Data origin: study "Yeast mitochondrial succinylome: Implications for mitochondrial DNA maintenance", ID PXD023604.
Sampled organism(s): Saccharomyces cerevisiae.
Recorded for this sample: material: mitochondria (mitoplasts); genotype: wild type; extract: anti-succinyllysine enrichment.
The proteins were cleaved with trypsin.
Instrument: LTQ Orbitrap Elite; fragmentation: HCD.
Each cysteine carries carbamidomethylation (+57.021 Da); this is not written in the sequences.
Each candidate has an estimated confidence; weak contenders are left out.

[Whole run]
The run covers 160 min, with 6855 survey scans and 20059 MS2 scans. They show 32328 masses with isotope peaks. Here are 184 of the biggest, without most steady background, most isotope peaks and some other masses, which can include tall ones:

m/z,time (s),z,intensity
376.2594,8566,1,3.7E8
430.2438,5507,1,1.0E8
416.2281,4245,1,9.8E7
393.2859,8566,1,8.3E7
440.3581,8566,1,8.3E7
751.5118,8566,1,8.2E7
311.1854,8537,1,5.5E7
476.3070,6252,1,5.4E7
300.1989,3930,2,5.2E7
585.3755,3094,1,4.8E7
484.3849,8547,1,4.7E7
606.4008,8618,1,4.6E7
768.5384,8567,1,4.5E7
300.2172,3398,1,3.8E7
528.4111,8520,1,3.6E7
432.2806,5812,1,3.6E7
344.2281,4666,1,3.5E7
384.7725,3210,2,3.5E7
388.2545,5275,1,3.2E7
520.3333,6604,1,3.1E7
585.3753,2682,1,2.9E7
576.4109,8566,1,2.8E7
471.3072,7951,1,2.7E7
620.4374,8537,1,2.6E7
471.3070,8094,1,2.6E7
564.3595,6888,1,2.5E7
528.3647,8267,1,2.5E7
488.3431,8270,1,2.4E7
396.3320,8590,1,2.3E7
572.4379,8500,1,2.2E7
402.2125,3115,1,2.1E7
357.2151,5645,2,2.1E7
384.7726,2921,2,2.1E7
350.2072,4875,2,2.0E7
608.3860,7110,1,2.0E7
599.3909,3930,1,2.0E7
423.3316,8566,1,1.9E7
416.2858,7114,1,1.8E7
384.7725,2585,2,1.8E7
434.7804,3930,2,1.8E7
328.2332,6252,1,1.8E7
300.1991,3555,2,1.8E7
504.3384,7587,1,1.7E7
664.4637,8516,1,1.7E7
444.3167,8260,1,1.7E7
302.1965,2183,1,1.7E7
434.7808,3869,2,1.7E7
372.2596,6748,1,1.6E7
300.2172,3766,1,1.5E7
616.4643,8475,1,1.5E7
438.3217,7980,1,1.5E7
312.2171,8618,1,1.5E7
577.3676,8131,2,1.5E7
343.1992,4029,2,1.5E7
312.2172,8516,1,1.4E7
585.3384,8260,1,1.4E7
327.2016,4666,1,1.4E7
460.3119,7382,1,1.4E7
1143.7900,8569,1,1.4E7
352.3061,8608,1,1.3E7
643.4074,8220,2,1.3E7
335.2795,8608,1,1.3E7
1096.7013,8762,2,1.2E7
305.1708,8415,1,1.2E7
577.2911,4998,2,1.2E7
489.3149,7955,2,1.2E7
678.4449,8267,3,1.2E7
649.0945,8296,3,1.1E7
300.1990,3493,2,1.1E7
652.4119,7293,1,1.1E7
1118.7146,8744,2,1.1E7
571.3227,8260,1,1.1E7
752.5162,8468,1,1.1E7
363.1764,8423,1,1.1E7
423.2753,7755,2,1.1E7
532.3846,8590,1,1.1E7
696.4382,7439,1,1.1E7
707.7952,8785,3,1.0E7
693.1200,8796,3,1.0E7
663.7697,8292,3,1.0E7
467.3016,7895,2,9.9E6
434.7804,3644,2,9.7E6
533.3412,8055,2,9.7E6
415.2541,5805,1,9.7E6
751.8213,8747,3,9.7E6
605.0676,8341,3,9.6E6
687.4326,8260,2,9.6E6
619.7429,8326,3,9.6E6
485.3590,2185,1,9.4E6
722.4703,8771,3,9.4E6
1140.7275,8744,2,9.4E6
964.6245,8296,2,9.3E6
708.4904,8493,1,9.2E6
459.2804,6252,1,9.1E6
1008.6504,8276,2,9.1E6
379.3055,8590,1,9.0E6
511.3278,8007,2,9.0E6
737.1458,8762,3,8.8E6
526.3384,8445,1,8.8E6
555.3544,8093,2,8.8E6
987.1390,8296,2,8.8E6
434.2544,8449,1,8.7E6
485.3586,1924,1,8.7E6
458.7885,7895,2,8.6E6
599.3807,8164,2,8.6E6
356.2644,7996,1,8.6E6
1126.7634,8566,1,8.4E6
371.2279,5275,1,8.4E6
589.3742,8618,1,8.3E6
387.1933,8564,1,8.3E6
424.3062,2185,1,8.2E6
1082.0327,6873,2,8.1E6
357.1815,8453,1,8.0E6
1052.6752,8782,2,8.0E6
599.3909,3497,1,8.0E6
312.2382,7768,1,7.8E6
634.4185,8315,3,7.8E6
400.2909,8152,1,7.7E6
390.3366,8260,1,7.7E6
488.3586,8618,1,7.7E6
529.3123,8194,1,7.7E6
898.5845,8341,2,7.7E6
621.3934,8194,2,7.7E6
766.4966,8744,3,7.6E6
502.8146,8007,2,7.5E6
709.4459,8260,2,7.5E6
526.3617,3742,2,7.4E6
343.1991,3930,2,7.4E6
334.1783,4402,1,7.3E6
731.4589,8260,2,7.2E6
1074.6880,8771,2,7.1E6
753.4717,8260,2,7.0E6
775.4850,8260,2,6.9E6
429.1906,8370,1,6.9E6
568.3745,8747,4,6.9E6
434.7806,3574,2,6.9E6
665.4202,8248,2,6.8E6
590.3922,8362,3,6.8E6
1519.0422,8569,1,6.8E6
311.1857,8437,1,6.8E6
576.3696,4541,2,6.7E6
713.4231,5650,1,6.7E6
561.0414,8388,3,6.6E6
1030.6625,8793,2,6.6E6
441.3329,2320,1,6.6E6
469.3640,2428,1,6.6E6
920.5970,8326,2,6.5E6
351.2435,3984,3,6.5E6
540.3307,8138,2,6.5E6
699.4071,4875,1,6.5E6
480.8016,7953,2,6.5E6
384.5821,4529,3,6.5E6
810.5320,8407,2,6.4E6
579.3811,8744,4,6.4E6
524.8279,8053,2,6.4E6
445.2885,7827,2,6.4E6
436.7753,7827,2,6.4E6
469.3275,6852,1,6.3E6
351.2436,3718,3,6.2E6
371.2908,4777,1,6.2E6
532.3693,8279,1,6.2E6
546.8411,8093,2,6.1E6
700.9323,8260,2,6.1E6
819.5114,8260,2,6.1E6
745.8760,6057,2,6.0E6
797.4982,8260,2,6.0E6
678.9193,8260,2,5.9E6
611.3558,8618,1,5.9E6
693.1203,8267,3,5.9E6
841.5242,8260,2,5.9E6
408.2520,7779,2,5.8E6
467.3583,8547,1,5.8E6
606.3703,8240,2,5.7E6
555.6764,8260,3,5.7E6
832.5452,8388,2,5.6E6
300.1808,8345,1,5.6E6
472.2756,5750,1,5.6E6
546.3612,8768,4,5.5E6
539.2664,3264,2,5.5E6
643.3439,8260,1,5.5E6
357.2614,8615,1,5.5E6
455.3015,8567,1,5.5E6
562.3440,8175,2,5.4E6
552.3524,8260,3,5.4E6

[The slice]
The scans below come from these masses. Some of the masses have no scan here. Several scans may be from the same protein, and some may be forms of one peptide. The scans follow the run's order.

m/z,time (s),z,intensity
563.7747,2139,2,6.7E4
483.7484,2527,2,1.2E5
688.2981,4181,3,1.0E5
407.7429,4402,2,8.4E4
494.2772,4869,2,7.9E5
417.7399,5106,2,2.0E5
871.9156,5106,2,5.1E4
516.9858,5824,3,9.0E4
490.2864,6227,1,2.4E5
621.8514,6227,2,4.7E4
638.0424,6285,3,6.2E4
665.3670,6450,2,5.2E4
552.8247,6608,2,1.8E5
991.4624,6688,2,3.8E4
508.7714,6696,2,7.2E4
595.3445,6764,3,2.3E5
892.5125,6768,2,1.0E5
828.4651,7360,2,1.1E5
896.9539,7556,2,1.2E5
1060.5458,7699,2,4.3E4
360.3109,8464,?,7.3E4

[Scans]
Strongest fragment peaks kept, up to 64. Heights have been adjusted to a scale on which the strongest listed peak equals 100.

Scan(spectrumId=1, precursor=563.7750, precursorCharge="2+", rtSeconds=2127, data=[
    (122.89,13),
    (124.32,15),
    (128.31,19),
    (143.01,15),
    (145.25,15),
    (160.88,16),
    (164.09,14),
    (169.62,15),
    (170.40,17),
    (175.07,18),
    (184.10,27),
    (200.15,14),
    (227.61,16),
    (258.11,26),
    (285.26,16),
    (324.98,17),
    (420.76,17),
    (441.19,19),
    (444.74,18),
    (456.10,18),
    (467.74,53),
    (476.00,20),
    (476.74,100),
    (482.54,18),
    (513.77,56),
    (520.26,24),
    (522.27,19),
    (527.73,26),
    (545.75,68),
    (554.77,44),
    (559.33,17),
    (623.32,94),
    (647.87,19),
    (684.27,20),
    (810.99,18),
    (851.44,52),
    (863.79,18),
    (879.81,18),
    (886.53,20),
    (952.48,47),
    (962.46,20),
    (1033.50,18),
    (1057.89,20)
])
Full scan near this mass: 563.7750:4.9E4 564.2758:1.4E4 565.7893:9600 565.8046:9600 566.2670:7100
Fragment assignments:
b2: 175.07
b3-H2O: 258.11
y7-CH4SO^2+: 444.74
y7-H2O^2+: 467.74
y7^2+: 476.74
y8^2+: 520.26
y4: 522.27
p-H2O^2+: 554.77
y5: 623.32
y6: 851.44
y7: 952.48
Best hit: SSTK(succ)TM(ox)TVR, 0.90
Protein: Pyruvate dehydrogenase E1 component subunit beta, mitochondrial (PDB1, P32473)

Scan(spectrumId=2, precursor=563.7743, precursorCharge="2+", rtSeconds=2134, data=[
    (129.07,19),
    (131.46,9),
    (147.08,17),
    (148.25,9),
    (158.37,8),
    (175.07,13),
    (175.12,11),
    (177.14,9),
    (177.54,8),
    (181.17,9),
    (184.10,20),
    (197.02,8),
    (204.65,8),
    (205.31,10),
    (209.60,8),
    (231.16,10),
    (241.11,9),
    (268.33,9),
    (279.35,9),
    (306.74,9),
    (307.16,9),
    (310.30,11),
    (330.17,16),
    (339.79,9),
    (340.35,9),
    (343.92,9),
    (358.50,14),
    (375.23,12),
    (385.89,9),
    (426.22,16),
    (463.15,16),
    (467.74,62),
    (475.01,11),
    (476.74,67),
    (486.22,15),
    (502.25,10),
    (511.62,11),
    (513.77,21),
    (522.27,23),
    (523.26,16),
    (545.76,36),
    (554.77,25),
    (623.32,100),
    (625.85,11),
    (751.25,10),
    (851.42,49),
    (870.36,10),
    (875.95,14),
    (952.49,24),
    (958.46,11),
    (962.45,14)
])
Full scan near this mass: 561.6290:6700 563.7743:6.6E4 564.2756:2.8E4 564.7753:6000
The same precursor as scan 1 and at about the same time. The peaks in common include scan 1's b2, y4, y5, y7 and y7^2+.
Fragment assignments:
a2: 147.08
b2: 175.07
y1: 175.12
internal TK(succ): 330.17
y3: 375.23
y6^2+: 426.22
y7-H2O^2+: 467.74
y7^2+: 476.74
b4-H2O: 486.22
y4: 522.27
p-H2O^2+: 554.77
y5: 623.32
y6: 851.42
y7: 952.49
Best hit: SSTK(succ)TM(ox)TVR, 0.90
Protein: Pyruvate dehydrogenase E1 component subunit beta, mitochondrial (PDB1, P32473)

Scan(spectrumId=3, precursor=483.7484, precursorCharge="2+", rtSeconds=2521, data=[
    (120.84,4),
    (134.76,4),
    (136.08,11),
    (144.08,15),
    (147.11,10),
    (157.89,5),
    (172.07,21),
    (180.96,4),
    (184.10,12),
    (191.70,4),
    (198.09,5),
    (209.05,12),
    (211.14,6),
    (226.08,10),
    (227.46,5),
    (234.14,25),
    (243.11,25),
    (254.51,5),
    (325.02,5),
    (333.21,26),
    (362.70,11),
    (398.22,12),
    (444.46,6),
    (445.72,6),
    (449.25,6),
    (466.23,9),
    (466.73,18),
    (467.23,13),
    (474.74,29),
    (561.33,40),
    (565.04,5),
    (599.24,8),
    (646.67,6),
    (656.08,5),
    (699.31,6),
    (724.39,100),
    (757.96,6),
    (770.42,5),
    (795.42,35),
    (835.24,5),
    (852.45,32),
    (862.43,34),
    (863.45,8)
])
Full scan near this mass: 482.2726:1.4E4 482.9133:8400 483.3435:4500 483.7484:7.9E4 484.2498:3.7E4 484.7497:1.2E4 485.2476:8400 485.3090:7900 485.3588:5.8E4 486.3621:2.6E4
Fragment assignments:
imm Y: 136.08
a2: 144.08
y1: 147.11
b2: 172.07
b3-NH3: 226.08
y2: 234.14
b3: 243.11
y3: 333.21
y5^2+: 362.70
y6^2+: 398.22
p-H2O^2+: 474.74
y4: 561.33
y5: 724.39
y6: 795.42
y7: 852.45
Best hit: NGAYK(succ)VSK, 0.90
Protein: Pyruvate dehydrogenase E1 component subunit beta, mitochondrial (PDB1, P32473)

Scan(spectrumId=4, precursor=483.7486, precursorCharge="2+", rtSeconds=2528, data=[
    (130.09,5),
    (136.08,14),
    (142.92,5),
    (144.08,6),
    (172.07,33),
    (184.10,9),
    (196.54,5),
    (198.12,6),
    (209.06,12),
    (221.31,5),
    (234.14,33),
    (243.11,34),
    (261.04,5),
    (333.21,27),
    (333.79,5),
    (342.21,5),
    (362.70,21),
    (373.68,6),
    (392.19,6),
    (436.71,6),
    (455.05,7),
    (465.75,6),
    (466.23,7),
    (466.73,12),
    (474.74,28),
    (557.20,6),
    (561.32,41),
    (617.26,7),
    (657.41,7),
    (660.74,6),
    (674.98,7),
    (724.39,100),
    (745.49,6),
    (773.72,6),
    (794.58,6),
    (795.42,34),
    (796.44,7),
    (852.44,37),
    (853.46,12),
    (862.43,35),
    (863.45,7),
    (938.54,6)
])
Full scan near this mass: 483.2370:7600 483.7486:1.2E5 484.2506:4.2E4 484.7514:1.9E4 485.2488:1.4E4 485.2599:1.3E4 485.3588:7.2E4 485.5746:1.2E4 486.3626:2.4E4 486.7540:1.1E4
Same precursor as scan 3 and at about the same time. The peaks in common include that scan's b3, y2, y3, y4, y5, y5^2+, y6 and y7.
Fragment assignments:
y1-NH3: 130.09
imm Y: 136.08
a2: 144.08
b2: 172.07
y2: 234.14
b3: 243.11
y3: 333.21
y5^2+: 362.70
p-H2O^2+: 474.74
y4: 561.32
b5-NH3: 617.26
y5: 724.39
y6: 795.42
y7: 852.44
Best hit: NGAYK(succ)VSK, 0.90
Protein: Pyruvate dehydrogenase E1 component subunit beta, mitochondrial (PDB1, P32473)

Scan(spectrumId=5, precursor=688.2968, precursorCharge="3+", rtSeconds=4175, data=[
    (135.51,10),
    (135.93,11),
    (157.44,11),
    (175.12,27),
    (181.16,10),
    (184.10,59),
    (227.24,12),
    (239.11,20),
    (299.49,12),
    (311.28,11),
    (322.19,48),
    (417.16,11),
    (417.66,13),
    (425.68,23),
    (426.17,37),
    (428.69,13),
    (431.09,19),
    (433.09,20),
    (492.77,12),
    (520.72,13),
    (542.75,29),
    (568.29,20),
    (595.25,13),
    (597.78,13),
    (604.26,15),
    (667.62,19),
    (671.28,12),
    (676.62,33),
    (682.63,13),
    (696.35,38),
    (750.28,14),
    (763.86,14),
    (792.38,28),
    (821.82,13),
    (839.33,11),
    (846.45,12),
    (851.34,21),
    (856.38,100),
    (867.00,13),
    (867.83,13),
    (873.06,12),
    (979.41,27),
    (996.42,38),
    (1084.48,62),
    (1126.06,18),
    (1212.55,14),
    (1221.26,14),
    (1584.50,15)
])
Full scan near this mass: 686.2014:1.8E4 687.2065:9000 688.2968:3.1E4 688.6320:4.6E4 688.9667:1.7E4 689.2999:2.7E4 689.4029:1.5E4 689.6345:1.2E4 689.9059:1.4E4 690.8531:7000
Fragment assignments:
y1: 175.12
b2: 239.11
y2: 322.19
b8-H2O^2+: 417.16
b8^2+: 426.17
y6^2+: 428.69
y7^2+: 542.75
y4: 568.29
b10-H2O^2+: 595.25
b10^2+: 604.26
p-NH3^3+: 682.63
y5: 696.35
b7: 750.28
y6-CH4SO: 792.38
b13^2+: 821.82
b8: 851.34
y6: 856.38
b9: 979.41
y7: 1084.48
y8: 1212.55
Best hit: THYM(ox)SGGTQK(succ)CQM(ox)VFR, 0.99
Protein: Pyruvate dehydrogenase E1 component subunit beta, mitochondrial (PDB1, P32473)

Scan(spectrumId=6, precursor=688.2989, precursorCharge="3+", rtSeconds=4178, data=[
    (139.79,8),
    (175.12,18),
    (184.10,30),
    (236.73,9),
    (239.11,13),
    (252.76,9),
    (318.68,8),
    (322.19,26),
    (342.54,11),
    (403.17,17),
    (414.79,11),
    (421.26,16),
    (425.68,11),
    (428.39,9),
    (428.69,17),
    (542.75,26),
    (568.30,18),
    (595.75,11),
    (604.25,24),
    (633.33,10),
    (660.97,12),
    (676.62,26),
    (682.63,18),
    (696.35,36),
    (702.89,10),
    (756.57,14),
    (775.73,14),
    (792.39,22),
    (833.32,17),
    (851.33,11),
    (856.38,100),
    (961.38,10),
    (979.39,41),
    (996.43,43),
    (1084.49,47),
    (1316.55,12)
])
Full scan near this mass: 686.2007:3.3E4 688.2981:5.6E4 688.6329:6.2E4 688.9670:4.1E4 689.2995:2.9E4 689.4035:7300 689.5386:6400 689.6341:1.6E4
The same precursor as scan 5 and at about the same time. Recurring here: scan 5's y1, y2, y4, y5, y6, y6^2+, y7 and y7^2+.
Fragment assignments:
y1: 175.12
b2: 239.11
y2: 322.19
y3: 421.26
y6^2+: 428.69
y7^2+: 542.75
y4: 568.30
b10-NH3^2+: 595.75
b10^2+: 604.25
p-NH3^3+: 682.63
y5: 696.35
b8-H2O: 833.32
b8: 851.33
y6: 856.38
b9-H2O: 961.38
b9: 979.39
y7: 1084.49
Best hit: THYM(ox)SGGTQK(succ)CQM(ox)VFR, 0.99
Protein: Pyruvate dehydrogenase E1 component subunit beta, mitochondrial (PDB1, P32473)

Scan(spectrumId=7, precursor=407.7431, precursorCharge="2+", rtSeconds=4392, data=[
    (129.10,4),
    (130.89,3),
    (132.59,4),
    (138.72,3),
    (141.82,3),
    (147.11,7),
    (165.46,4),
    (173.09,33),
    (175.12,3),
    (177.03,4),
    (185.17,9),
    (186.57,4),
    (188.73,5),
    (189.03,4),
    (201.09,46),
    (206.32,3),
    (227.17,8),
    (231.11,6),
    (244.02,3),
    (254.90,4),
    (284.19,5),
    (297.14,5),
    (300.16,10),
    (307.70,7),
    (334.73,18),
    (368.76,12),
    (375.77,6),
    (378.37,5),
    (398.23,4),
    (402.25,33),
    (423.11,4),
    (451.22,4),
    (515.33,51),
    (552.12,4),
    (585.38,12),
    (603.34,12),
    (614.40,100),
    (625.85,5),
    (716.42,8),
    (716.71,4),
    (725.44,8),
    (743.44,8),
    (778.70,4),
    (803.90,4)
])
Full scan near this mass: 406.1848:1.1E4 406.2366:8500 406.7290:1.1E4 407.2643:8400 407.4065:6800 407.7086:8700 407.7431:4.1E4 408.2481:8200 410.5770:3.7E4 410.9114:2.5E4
Fragment assignments:
a2: 173.09
y1: 175.12
b2: 201.09
b3: 300.16
y5^2+: 307.70
y3: 402.25
y4: 515.33
y5: 614.40
y6: 743.44
Best hit: AEVINLR, 0.98
Protein: Pyruvate dehydrogenase E1 component subunit beta, mitochondrial (PDB1, P32473)

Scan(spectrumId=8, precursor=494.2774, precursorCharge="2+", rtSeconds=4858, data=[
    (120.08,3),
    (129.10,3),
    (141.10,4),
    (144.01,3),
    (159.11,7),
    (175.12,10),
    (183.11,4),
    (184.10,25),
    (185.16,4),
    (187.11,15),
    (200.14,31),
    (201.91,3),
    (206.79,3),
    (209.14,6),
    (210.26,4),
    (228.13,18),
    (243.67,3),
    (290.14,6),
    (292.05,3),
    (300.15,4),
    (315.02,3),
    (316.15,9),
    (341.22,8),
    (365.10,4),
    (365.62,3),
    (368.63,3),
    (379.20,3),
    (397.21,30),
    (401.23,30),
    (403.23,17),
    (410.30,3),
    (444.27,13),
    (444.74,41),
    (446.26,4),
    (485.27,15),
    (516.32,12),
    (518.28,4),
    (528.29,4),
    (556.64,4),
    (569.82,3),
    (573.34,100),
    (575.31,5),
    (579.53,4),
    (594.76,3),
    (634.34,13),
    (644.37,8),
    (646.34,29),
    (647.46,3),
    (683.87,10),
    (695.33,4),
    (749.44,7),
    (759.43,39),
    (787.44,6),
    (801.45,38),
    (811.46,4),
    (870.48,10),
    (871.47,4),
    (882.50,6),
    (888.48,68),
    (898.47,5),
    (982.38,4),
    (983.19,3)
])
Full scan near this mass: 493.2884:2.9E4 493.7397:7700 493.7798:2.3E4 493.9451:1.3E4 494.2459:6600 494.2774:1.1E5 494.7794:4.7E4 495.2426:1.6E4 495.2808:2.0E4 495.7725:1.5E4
Fragment assignments:
a2: 159.11
y1: 175.12
b2: 187.11
y2: 290.14
internal SK(succ): 316.15
b3-H2O: 397.21
y6^2+: 401.23
y3: 403.23
y7^2+: 444.74
p-H2O^2+: 485.27
y4: 516.32
y5: 573.34
y6: 801.45
y7-H2O: 870.48
y7: 888.48
Best hit: VSK(succ)GLLDR, 0.99
Protein: Pyruvate dehydrogenase E1 component subunit beta, mitochondrial (PDB1, P32473)

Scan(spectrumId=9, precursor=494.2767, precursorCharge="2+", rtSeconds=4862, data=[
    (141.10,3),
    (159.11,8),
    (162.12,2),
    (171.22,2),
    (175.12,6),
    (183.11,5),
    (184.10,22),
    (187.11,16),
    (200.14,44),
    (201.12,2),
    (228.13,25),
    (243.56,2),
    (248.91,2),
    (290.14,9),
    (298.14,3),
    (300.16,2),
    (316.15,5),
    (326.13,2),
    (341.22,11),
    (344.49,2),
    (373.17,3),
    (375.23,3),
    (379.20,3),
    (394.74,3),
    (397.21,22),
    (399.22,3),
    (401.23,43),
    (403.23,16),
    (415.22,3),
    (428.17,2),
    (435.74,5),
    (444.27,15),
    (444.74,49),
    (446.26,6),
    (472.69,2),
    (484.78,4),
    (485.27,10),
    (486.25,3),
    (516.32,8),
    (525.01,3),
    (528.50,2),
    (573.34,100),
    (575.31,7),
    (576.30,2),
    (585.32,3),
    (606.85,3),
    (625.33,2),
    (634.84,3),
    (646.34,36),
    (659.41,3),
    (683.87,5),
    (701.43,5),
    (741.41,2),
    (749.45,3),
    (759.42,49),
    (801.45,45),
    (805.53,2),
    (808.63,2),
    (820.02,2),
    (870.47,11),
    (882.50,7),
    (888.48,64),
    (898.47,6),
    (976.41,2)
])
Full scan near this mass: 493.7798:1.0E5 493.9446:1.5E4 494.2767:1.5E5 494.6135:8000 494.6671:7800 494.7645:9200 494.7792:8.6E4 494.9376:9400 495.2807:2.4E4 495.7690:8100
The same precursor as scan 8 and at about the same time. The peaks in common include that scan's y2, y3, y4, y5, y6, y6^2+, y7 and y7^2+.
Fragment assignments:
a2: 159.11
y1: 175.12
b2: 187.11
y2: 290.14
internal SK(succ)-H2O: 298.14
internal SK(succ): 316.15
internal SK(succ)G: 373.17
b3-H2O: 397.21
internal K(succ)GL: 399.22
y6^2+: 401.23
y3: 403.23
b3: 415.22
y7-H2O^2+: 435.74
y7^2+: 444.74
p-H2O^2+: 485.27
internal SK(succ)GL: 486.25
y4: 516.32
y5: 573.34
b5: 585.32
y6: 801.45
y7-H2O: 870.47
y7: 888.48
Best hit: VSK(succ)GLLDR, 0.99
Protein: Pyruvate dehydrogenase E1 component subunit beta, mitochondrial (PDB1, P32473)

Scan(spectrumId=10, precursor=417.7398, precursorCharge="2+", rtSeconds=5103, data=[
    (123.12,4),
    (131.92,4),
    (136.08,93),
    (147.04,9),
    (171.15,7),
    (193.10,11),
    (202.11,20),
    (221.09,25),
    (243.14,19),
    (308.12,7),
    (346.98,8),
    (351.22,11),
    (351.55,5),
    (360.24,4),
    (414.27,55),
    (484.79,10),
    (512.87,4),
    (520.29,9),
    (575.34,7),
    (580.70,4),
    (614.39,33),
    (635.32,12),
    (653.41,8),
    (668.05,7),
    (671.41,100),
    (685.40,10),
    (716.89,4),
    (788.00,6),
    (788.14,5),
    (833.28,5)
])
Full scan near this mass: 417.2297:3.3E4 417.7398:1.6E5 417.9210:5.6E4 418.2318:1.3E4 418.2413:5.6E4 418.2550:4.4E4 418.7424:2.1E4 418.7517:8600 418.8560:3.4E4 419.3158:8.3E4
Fragment assignments:
imm Y: 136.08
a2: 193.10
b2: 221.09
b3: 308.12
y4: 414.27
y6: 614.39
y7: 671.41
Best hit: YGSIPGLK, 0.98
Protein: Pyruvate dehydrogenase E1 component subunit beta, mitochondrial (PDB1, P32473)

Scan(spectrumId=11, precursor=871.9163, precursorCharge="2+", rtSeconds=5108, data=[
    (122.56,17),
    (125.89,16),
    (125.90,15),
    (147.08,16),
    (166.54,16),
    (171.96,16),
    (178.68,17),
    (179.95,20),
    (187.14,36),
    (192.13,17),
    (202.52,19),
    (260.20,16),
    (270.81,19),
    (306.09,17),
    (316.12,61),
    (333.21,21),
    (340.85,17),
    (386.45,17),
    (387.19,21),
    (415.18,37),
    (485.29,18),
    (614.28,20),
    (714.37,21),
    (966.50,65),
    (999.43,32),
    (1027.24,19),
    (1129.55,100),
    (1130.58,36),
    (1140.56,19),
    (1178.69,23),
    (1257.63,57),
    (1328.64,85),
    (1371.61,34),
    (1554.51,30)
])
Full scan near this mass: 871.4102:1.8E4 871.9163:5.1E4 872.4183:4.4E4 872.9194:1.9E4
Fragment assignments:
b3: 316.12
y3: 333.21
b4: 415.18
b6: 614.28
y12^2+: 714.37
y8: 966.50
y9: 1129.55
y10: 1257.63
y11: 1328.64
Best hit: GEEVAQYNGAYK(succ)VSK, 0.35; alternatively GEEVAQYNGAYKVSK(succ), 0.05; alternatively something unlisted, 0.60
Protein: Pyruvate dehydrogenase E1 component subunit beta, mitochondrial (PDB1, P32473), if the peptide is right

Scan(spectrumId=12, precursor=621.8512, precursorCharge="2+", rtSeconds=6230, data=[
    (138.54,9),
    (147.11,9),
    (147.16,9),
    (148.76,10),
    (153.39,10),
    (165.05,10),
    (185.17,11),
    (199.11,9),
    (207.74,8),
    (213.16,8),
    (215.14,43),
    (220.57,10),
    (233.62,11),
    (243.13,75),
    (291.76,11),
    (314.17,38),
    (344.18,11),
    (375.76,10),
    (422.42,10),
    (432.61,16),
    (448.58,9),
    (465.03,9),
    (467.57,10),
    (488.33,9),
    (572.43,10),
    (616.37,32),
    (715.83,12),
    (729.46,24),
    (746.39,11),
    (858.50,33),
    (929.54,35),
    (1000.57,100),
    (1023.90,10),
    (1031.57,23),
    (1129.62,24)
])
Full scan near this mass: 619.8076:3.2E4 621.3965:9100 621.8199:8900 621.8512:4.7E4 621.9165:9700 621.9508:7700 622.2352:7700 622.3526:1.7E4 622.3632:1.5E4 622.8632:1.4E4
Fragment assignments:
y1: 147.11
a2: 215.14
b2: 243.13
b3: 314.17
y4: 616.37
y5: 729.46
y6: 858.50
y7: 929.54
y8: 1000.57
y9: 1129.62
Best hit: LEAAEILQK(succ)K, 0.70; alternatively LEAAEILQKK(succ), 0.20
Protein: Pyruvate dehydrogenase E1 component subunit beta, mitochondrial (PDB1, P32473)

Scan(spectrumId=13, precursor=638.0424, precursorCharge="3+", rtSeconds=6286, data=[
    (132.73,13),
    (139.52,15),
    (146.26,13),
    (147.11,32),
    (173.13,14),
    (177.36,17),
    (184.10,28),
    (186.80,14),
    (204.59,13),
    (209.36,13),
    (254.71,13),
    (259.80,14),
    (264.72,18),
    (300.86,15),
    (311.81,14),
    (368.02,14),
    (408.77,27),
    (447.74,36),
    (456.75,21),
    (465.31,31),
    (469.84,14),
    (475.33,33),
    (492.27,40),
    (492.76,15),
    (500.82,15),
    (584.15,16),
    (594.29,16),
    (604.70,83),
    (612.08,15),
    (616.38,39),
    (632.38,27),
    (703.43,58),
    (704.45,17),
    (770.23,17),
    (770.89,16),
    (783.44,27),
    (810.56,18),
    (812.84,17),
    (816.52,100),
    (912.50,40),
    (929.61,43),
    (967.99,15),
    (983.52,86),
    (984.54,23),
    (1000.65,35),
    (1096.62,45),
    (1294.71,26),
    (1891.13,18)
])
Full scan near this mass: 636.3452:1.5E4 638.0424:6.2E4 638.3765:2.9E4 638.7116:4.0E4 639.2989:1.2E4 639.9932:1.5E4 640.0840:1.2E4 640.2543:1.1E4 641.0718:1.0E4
Fragment assignments:
y1: 147.11
a2: 173.13
y6^2+: 408.77
b8-H2O^2+: 447.74
b8^2+: 456.75
y7^2+: 465.31
y4: 475.33
b9^2+: 492.27
y8^2+: 500.82
p-NH3^3+: 632.38
y5: 703.43
b7: 783.44
y6: 816.52
b8: 912.50
y7: 929.61
b9: 983.52
y8: 1000.65
b10: 1096.62
Best hit: SIRPLDTEAIIK(succ)TVKK, 0.85; alternatively something unlisted, 0.15
Protein: Pyruvate dehydrogenase E1 component subunit beta, mitochondrial (PDB1, P32473)

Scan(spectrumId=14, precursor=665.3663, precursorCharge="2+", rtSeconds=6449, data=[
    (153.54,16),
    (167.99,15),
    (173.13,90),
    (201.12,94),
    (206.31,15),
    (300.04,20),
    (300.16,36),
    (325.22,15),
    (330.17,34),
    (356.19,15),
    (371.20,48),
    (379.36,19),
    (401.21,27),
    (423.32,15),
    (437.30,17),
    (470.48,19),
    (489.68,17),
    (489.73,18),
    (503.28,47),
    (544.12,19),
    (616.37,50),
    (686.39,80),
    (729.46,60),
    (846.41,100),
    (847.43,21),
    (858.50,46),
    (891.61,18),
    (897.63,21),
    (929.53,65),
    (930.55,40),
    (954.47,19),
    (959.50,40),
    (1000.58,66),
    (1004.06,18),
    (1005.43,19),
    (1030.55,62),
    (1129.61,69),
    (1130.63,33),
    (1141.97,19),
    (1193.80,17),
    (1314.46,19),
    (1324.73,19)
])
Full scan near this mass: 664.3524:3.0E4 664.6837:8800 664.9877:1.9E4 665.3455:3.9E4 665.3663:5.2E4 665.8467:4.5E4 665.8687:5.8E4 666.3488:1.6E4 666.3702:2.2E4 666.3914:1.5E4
Fragment assignments:
a2: 173.13
b2: 201.12
b3: 330.17
b4: 401.21
y3: 503.28
y4: 616.37
y5: 729.46
y6: 858.50
y7: 929.53
y8: 1000.58
y9: 1129.61
Best hit: SLEAAEILQK(succ)K, 0.75; alternatively SLEAAEILQKK(succ), 0.15
Protein: Pyruvate dehydrogenase E1 component subunit beta, mitochondrial (PDB1, P32473)

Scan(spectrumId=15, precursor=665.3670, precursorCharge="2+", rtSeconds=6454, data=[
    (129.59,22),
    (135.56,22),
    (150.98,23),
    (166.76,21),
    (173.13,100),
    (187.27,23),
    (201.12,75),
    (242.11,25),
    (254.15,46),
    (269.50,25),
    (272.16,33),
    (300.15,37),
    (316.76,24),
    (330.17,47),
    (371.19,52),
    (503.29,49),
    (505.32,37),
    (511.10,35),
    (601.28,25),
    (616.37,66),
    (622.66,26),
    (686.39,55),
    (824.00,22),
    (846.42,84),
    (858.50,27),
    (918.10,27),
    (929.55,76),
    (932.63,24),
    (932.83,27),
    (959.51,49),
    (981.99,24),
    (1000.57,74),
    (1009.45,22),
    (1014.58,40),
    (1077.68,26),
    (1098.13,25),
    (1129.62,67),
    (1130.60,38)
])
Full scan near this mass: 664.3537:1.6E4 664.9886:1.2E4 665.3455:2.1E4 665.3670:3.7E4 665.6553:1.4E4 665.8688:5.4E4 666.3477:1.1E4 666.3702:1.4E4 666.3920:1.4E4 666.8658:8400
Fragment assignments:
a2: 173.13
b2: 201.12
b3: 330.17
y3: 503.29
b6: 601.28
y4: 616.37
y6: 858.50
y7: 929.55
y8: 1000.57
y9: 1129.62
Best hit: SLEAAEILQK(succ)K, 0.80; alternatively SLEAAEILQKK(succ), 0.10
Protein: Pyruvate dehydrogenase E1 component subunit beta, mitochondrial (PDB1, P32473)

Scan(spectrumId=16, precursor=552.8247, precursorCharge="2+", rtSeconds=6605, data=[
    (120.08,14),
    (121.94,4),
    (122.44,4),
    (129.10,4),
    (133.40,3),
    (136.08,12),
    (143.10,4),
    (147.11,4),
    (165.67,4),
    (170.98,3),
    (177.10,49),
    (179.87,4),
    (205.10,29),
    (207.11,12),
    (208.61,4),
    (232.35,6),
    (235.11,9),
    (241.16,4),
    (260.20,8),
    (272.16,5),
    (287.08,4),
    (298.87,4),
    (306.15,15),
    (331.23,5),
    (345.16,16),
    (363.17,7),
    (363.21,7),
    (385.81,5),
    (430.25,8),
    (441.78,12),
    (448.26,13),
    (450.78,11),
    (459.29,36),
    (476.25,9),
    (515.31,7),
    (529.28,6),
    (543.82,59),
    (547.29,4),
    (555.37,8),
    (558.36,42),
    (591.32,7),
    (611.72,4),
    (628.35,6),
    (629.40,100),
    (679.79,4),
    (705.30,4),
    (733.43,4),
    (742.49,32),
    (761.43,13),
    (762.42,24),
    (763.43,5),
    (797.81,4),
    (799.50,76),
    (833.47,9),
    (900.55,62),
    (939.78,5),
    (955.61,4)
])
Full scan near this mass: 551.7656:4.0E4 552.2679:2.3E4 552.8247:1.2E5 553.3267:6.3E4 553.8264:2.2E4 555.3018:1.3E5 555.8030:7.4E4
Fragment assignments:
imm F: 120.08
y1-H2O: 129.10
y1: 147.11
a2: 177.10
b2: 205.10
y2: 260.20
internal TGL: 272.16
b3: 306.15
y3: 331.23
b4-H2O: 345.16
b4: 363.17
y10-H2O^2+: 441.78
a5: 448.26
y10^2+: 450.78
y5: 459.29
b5: 476.25
y11-H2O^2+: 515.31
b6-H2O: 529.28
p-H2O^2+: 543.82
b6: 547.29
y6: 558.36
b7-H2O: 628.35
y7: 629.40
y8: 742.49
y9: 799.50
y10: 900.55
Best hit: GFTGLAVGAALK, 0.99
Protein: Pyruvate dehydrogenase E1 component subunit beta, mitochondrial (PDB1, P32473)

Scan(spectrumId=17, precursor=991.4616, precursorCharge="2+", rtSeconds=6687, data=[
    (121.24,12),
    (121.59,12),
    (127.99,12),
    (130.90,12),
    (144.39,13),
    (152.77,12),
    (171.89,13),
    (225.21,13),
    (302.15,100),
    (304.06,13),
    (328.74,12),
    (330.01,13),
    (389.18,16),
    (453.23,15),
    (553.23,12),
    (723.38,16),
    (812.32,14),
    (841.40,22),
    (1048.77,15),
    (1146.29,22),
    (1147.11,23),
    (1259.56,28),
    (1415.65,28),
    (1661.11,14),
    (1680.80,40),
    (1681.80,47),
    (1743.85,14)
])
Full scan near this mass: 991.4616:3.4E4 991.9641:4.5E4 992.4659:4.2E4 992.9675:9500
Fragment assignments:
y2: 302.15
y3: 389.18
b9: 723.38
y11: 1259.56
y13: 1415.65
b18: 1680.80
b18 13C: 1681.80
Best hit: GPNGAAVGVGAQHSQDFSPW, 0.60; alternatively something unlisted, 0.40
Protein: Pyruvate dehydrogenase E1 component subunit beta, mitochondrial (PDB1, P32473), if the peptide is right

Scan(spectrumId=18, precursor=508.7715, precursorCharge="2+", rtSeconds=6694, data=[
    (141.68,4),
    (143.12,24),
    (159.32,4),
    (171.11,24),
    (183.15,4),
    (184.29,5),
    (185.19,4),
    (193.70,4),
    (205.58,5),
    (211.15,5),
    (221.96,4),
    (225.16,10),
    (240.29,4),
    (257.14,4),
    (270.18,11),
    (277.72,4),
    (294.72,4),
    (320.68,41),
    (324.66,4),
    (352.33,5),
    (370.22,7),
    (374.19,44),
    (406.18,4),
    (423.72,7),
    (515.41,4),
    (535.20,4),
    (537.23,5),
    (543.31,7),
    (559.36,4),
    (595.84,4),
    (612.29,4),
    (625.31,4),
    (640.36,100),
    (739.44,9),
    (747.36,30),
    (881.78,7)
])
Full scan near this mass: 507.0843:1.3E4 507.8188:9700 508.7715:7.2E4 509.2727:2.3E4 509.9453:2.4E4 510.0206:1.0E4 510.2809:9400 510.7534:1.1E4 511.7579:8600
Fragment assignments: none
Best hit: not identified

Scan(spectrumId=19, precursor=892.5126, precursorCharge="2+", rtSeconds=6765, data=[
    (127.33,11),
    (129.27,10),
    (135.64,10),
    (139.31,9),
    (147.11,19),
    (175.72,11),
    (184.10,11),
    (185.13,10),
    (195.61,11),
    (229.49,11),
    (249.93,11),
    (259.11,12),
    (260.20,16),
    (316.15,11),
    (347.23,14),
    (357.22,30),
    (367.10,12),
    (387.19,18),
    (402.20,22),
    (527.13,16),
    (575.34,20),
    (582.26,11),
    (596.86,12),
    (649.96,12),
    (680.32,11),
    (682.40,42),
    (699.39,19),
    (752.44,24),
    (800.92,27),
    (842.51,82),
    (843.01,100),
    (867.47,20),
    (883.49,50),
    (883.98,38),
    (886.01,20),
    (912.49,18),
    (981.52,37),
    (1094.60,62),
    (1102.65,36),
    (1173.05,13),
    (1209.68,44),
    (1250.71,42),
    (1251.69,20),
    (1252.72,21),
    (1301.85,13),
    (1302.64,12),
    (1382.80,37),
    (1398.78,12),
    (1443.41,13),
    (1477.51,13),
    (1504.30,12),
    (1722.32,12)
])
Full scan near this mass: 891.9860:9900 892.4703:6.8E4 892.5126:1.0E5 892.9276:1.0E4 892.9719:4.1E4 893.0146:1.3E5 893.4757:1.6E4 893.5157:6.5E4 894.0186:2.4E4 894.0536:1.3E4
Compared with scan 13, this peptide measures about 128.09 Da lighter. Recurring here: scan 13's b8 and y1. Shifted by that mass: scan 13's y4 to 347.23 (y3 here), y5 to 575.34 (y4 here).
Fragment assignments:
y1: 147.11
y3: 347.23
b3: 357.22
y4: 575.34
b6: 682.40
p-H2O^2+: 883.49
p-NH3^2+: 883.98
b8: 912.49
y9: 1102.65
b11: 1209.68
Best hit: SIRPLDTEAIIK(succ)TVK, 0.90
Protein: Pyruvate dehydrogenase E1 component subunit beta, mitochondrial (PDB1, P32473)

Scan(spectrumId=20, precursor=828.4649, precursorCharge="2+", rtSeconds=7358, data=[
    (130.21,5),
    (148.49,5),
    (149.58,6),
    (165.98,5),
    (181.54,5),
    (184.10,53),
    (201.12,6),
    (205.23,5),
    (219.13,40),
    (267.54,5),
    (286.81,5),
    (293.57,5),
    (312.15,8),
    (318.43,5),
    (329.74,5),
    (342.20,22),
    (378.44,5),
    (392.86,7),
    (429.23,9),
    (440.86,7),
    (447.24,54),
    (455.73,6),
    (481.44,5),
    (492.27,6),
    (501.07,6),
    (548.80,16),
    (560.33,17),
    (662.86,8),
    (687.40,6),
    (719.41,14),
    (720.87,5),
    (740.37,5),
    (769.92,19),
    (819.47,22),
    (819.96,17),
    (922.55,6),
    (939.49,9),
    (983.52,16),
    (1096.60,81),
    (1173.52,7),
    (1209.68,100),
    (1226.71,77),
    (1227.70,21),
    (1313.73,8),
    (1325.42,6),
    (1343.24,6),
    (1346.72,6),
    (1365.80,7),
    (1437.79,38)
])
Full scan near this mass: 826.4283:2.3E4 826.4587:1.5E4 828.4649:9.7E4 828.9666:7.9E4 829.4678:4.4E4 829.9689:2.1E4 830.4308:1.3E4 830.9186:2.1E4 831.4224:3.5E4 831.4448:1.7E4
Fragment assignments:
b2: 201.12
y2: 219.13
internal IK(succ): 342.20
y3-H2O: 429.23
y3: 447.24
b9^2+: 492.27
b10^2+: 548.80
y4: 560.33
b12^2+: 719.41
b13^2+: 769.92
p-H2O^2+: 819.47
p-NH3^2+: 819.96
b9: 983.52
b10: 1096.60
b11: 1209.68
b12: 1437.79
Best hit: SIRPLDTEAIIK(succ)TV, 0.40; alternatively something unlisted, 0.60
Protein: Pyruvate dehydrogenase E1 component subunit beta, mitochondrial (PDB1, P32473), if the peptide is right

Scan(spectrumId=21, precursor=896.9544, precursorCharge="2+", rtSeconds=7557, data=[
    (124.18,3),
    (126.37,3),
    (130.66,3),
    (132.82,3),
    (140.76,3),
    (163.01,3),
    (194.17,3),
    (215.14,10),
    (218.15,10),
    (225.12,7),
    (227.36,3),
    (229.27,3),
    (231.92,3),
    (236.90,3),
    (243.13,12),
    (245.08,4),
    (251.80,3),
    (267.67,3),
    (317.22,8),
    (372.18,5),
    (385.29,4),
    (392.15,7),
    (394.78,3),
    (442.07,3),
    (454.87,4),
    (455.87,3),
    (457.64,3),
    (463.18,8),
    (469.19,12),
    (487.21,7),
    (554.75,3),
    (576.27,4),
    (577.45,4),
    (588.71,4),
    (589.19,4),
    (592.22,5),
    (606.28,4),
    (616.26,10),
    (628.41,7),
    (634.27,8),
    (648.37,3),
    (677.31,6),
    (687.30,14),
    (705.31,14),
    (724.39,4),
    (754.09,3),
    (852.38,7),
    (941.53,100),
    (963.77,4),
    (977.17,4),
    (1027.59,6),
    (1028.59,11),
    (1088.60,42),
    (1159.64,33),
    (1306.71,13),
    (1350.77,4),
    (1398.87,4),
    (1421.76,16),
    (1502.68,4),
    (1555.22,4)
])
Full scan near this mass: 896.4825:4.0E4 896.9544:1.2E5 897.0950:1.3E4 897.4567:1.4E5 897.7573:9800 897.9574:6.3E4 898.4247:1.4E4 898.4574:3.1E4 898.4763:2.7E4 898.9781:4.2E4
Fragment assignments:
a2: 215.14
y2: 218.15
b2-H2O: 225.12
b2: 243.13
internal ED: 245.08
y3: 317.22
b3: 372.18
internal EDF: 392.15
internal EDFA: 463.18
b4-H2O: 469.19
b4: 487.21
a5: 606.28
b5-H2O: 616.26
y6: 628.41
b5: 634.27
b6-H2O: 687.30
b6: 705.31
b7: 852.38
y9: 941.53
y10: 1088.60
y11: 1159.64
y12: 1306.71
y13: 1421.76
Best hit: ELEDFAFPDTPTIVKA, 0.99
Protein: Pyruvate dehydrogenase E1 component subunit beta, mitochondrial (PDB1, P32473)

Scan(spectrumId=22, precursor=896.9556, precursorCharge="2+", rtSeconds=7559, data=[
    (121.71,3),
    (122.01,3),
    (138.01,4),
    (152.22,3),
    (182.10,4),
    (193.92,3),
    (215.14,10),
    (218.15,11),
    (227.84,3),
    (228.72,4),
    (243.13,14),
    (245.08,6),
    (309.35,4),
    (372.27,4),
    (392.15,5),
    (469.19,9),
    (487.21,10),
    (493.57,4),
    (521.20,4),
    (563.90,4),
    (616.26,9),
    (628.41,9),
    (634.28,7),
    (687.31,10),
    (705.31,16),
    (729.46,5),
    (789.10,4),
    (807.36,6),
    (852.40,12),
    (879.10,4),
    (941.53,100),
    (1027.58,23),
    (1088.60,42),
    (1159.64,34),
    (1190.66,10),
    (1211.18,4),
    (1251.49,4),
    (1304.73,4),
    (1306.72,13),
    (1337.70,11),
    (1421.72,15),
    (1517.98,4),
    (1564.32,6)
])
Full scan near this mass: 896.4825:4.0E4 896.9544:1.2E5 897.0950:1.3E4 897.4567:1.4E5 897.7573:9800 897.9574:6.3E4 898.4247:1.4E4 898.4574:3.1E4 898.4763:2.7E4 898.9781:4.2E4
The same precursor as scan 21 and at about the same time. Shared peaks include that scan's b5, b6, y2, y6, y9, y10, y11 and y12.
Fragment assignments:
a2: 215.14
y2: 218.15
b2: 243.13
internal ED: 245.08
internal EDF: 392.15
b4-H2O: 469.19
b4: 487.21
b5-H2O: 616.26
y6: 628.41
b5: 634.28
b6-H2O: 687.31
b6: 705.31
y7: 729.46
y9: 941.53
y10: 1088.60
y11: 1159.64
y12: 1306.72
y13: 1421.72
Best hit: ELEDFAFPDTPTIVKA, 0.99
Protein: Pyruvate dehydrogenase E1 component subunit beta, mitochondrial (PDB1, P32473)

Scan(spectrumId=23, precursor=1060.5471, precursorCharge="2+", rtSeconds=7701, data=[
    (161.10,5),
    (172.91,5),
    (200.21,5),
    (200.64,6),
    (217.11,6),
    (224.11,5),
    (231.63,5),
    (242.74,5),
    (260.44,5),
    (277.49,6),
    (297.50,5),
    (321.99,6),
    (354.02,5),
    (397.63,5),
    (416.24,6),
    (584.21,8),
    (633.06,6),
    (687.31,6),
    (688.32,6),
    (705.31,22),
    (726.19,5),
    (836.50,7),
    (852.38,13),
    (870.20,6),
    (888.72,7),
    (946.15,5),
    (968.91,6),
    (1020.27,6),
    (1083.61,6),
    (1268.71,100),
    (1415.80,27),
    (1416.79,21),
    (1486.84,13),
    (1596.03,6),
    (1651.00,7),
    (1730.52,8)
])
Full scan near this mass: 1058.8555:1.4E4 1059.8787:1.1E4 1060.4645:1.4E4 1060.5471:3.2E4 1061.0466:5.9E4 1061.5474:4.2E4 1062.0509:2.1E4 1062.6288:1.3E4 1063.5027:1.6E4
Fragment assignments:
b6-H2O: 687.31
b6: 705.31
b7: 852.38
y11: 1268.71
y12: 1415.80
y13: 1486.84
Best hit: ELEDFAFPDTPTIVKAVK(succ), 0.30; alternatively ELEDFAFPDTPTIVK(succ)AVK, 0.30; alternatively something unlisted, 0.40
Protein: Pyruvate dehydrogenase E1 component subunit beta, mitochondrial (PDB1, P32473), if the peptide is right

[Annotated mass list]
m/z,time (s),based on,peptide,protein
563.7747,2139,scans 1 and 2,SSTK(succ)TM(ox)TVR,PDB1
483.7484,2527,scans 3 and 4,NGAYK(succ)VSK,PDB1
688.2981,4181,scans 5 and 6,THYM(ox)SGGTQK(succ)CQM(ox)VFR,PDB1
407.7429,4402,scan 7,AEVINLR,PDB1
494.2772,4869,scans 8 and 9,VSK(succ)GLLDR,PDB1
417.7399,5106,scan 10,YGSIPGLK,PDB1
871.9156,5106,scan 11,GEEVAQYNGAYK(succ)VSK (only a guess),"PDB1, if the peptide is right"
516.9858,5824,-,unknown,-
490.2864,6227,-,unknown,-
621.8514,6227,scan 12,LEAAEILQK(succ)K (site uncertain),PDB1
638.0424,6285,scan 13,SIRPLDTEAIIK(succ)TVKK,PDB1
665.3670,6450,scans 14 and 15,SLEAAEILQK(succ)K (site uncertain),PDB1
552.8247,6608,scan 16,GFTGLAVGAALK,PDB1
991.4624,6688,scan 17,GPNGAAVGVGAQHSQDFSPW (uncertain),"PDB1, if the peptide is right"
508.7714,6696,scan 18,unknown,-
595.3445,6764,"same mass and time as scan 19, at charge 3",SIRPLDTEAIIK(succ)TVK,PDB1
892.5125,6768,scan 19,SIRPLDTEAIIK(succ)TVK,PDB1
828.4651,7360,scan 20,SIRPLDTEAIIK(succ)TV (only a guess),"PDB1, if the peptide is right"
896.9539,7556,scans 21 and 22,ELEDFAFPDTPTIVKA,PDB1
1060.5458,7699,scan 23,ELEDFAFPDTPTIVKAVK(succ) (only a guess),"PDB1, if the peptide is right"
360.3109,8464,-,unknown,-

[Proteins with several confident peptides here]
- Scans 1, 2, 3, 4, 5, 6, 7, 8, 9, 10, 12, 13, 14, 15, 16, 19, 21 and 22: 12 peptides of Pyruvate dehydrogenase E1 component subunit beta, mitochondrial (PDB1, P32473). These scans cover residues 34-42, 70-82, 97-108, 136-151, 172-179, 254-264, 269-291 and 343-358 of its 366 residues. Scans 11, 17, 20 and 23 may belong here too.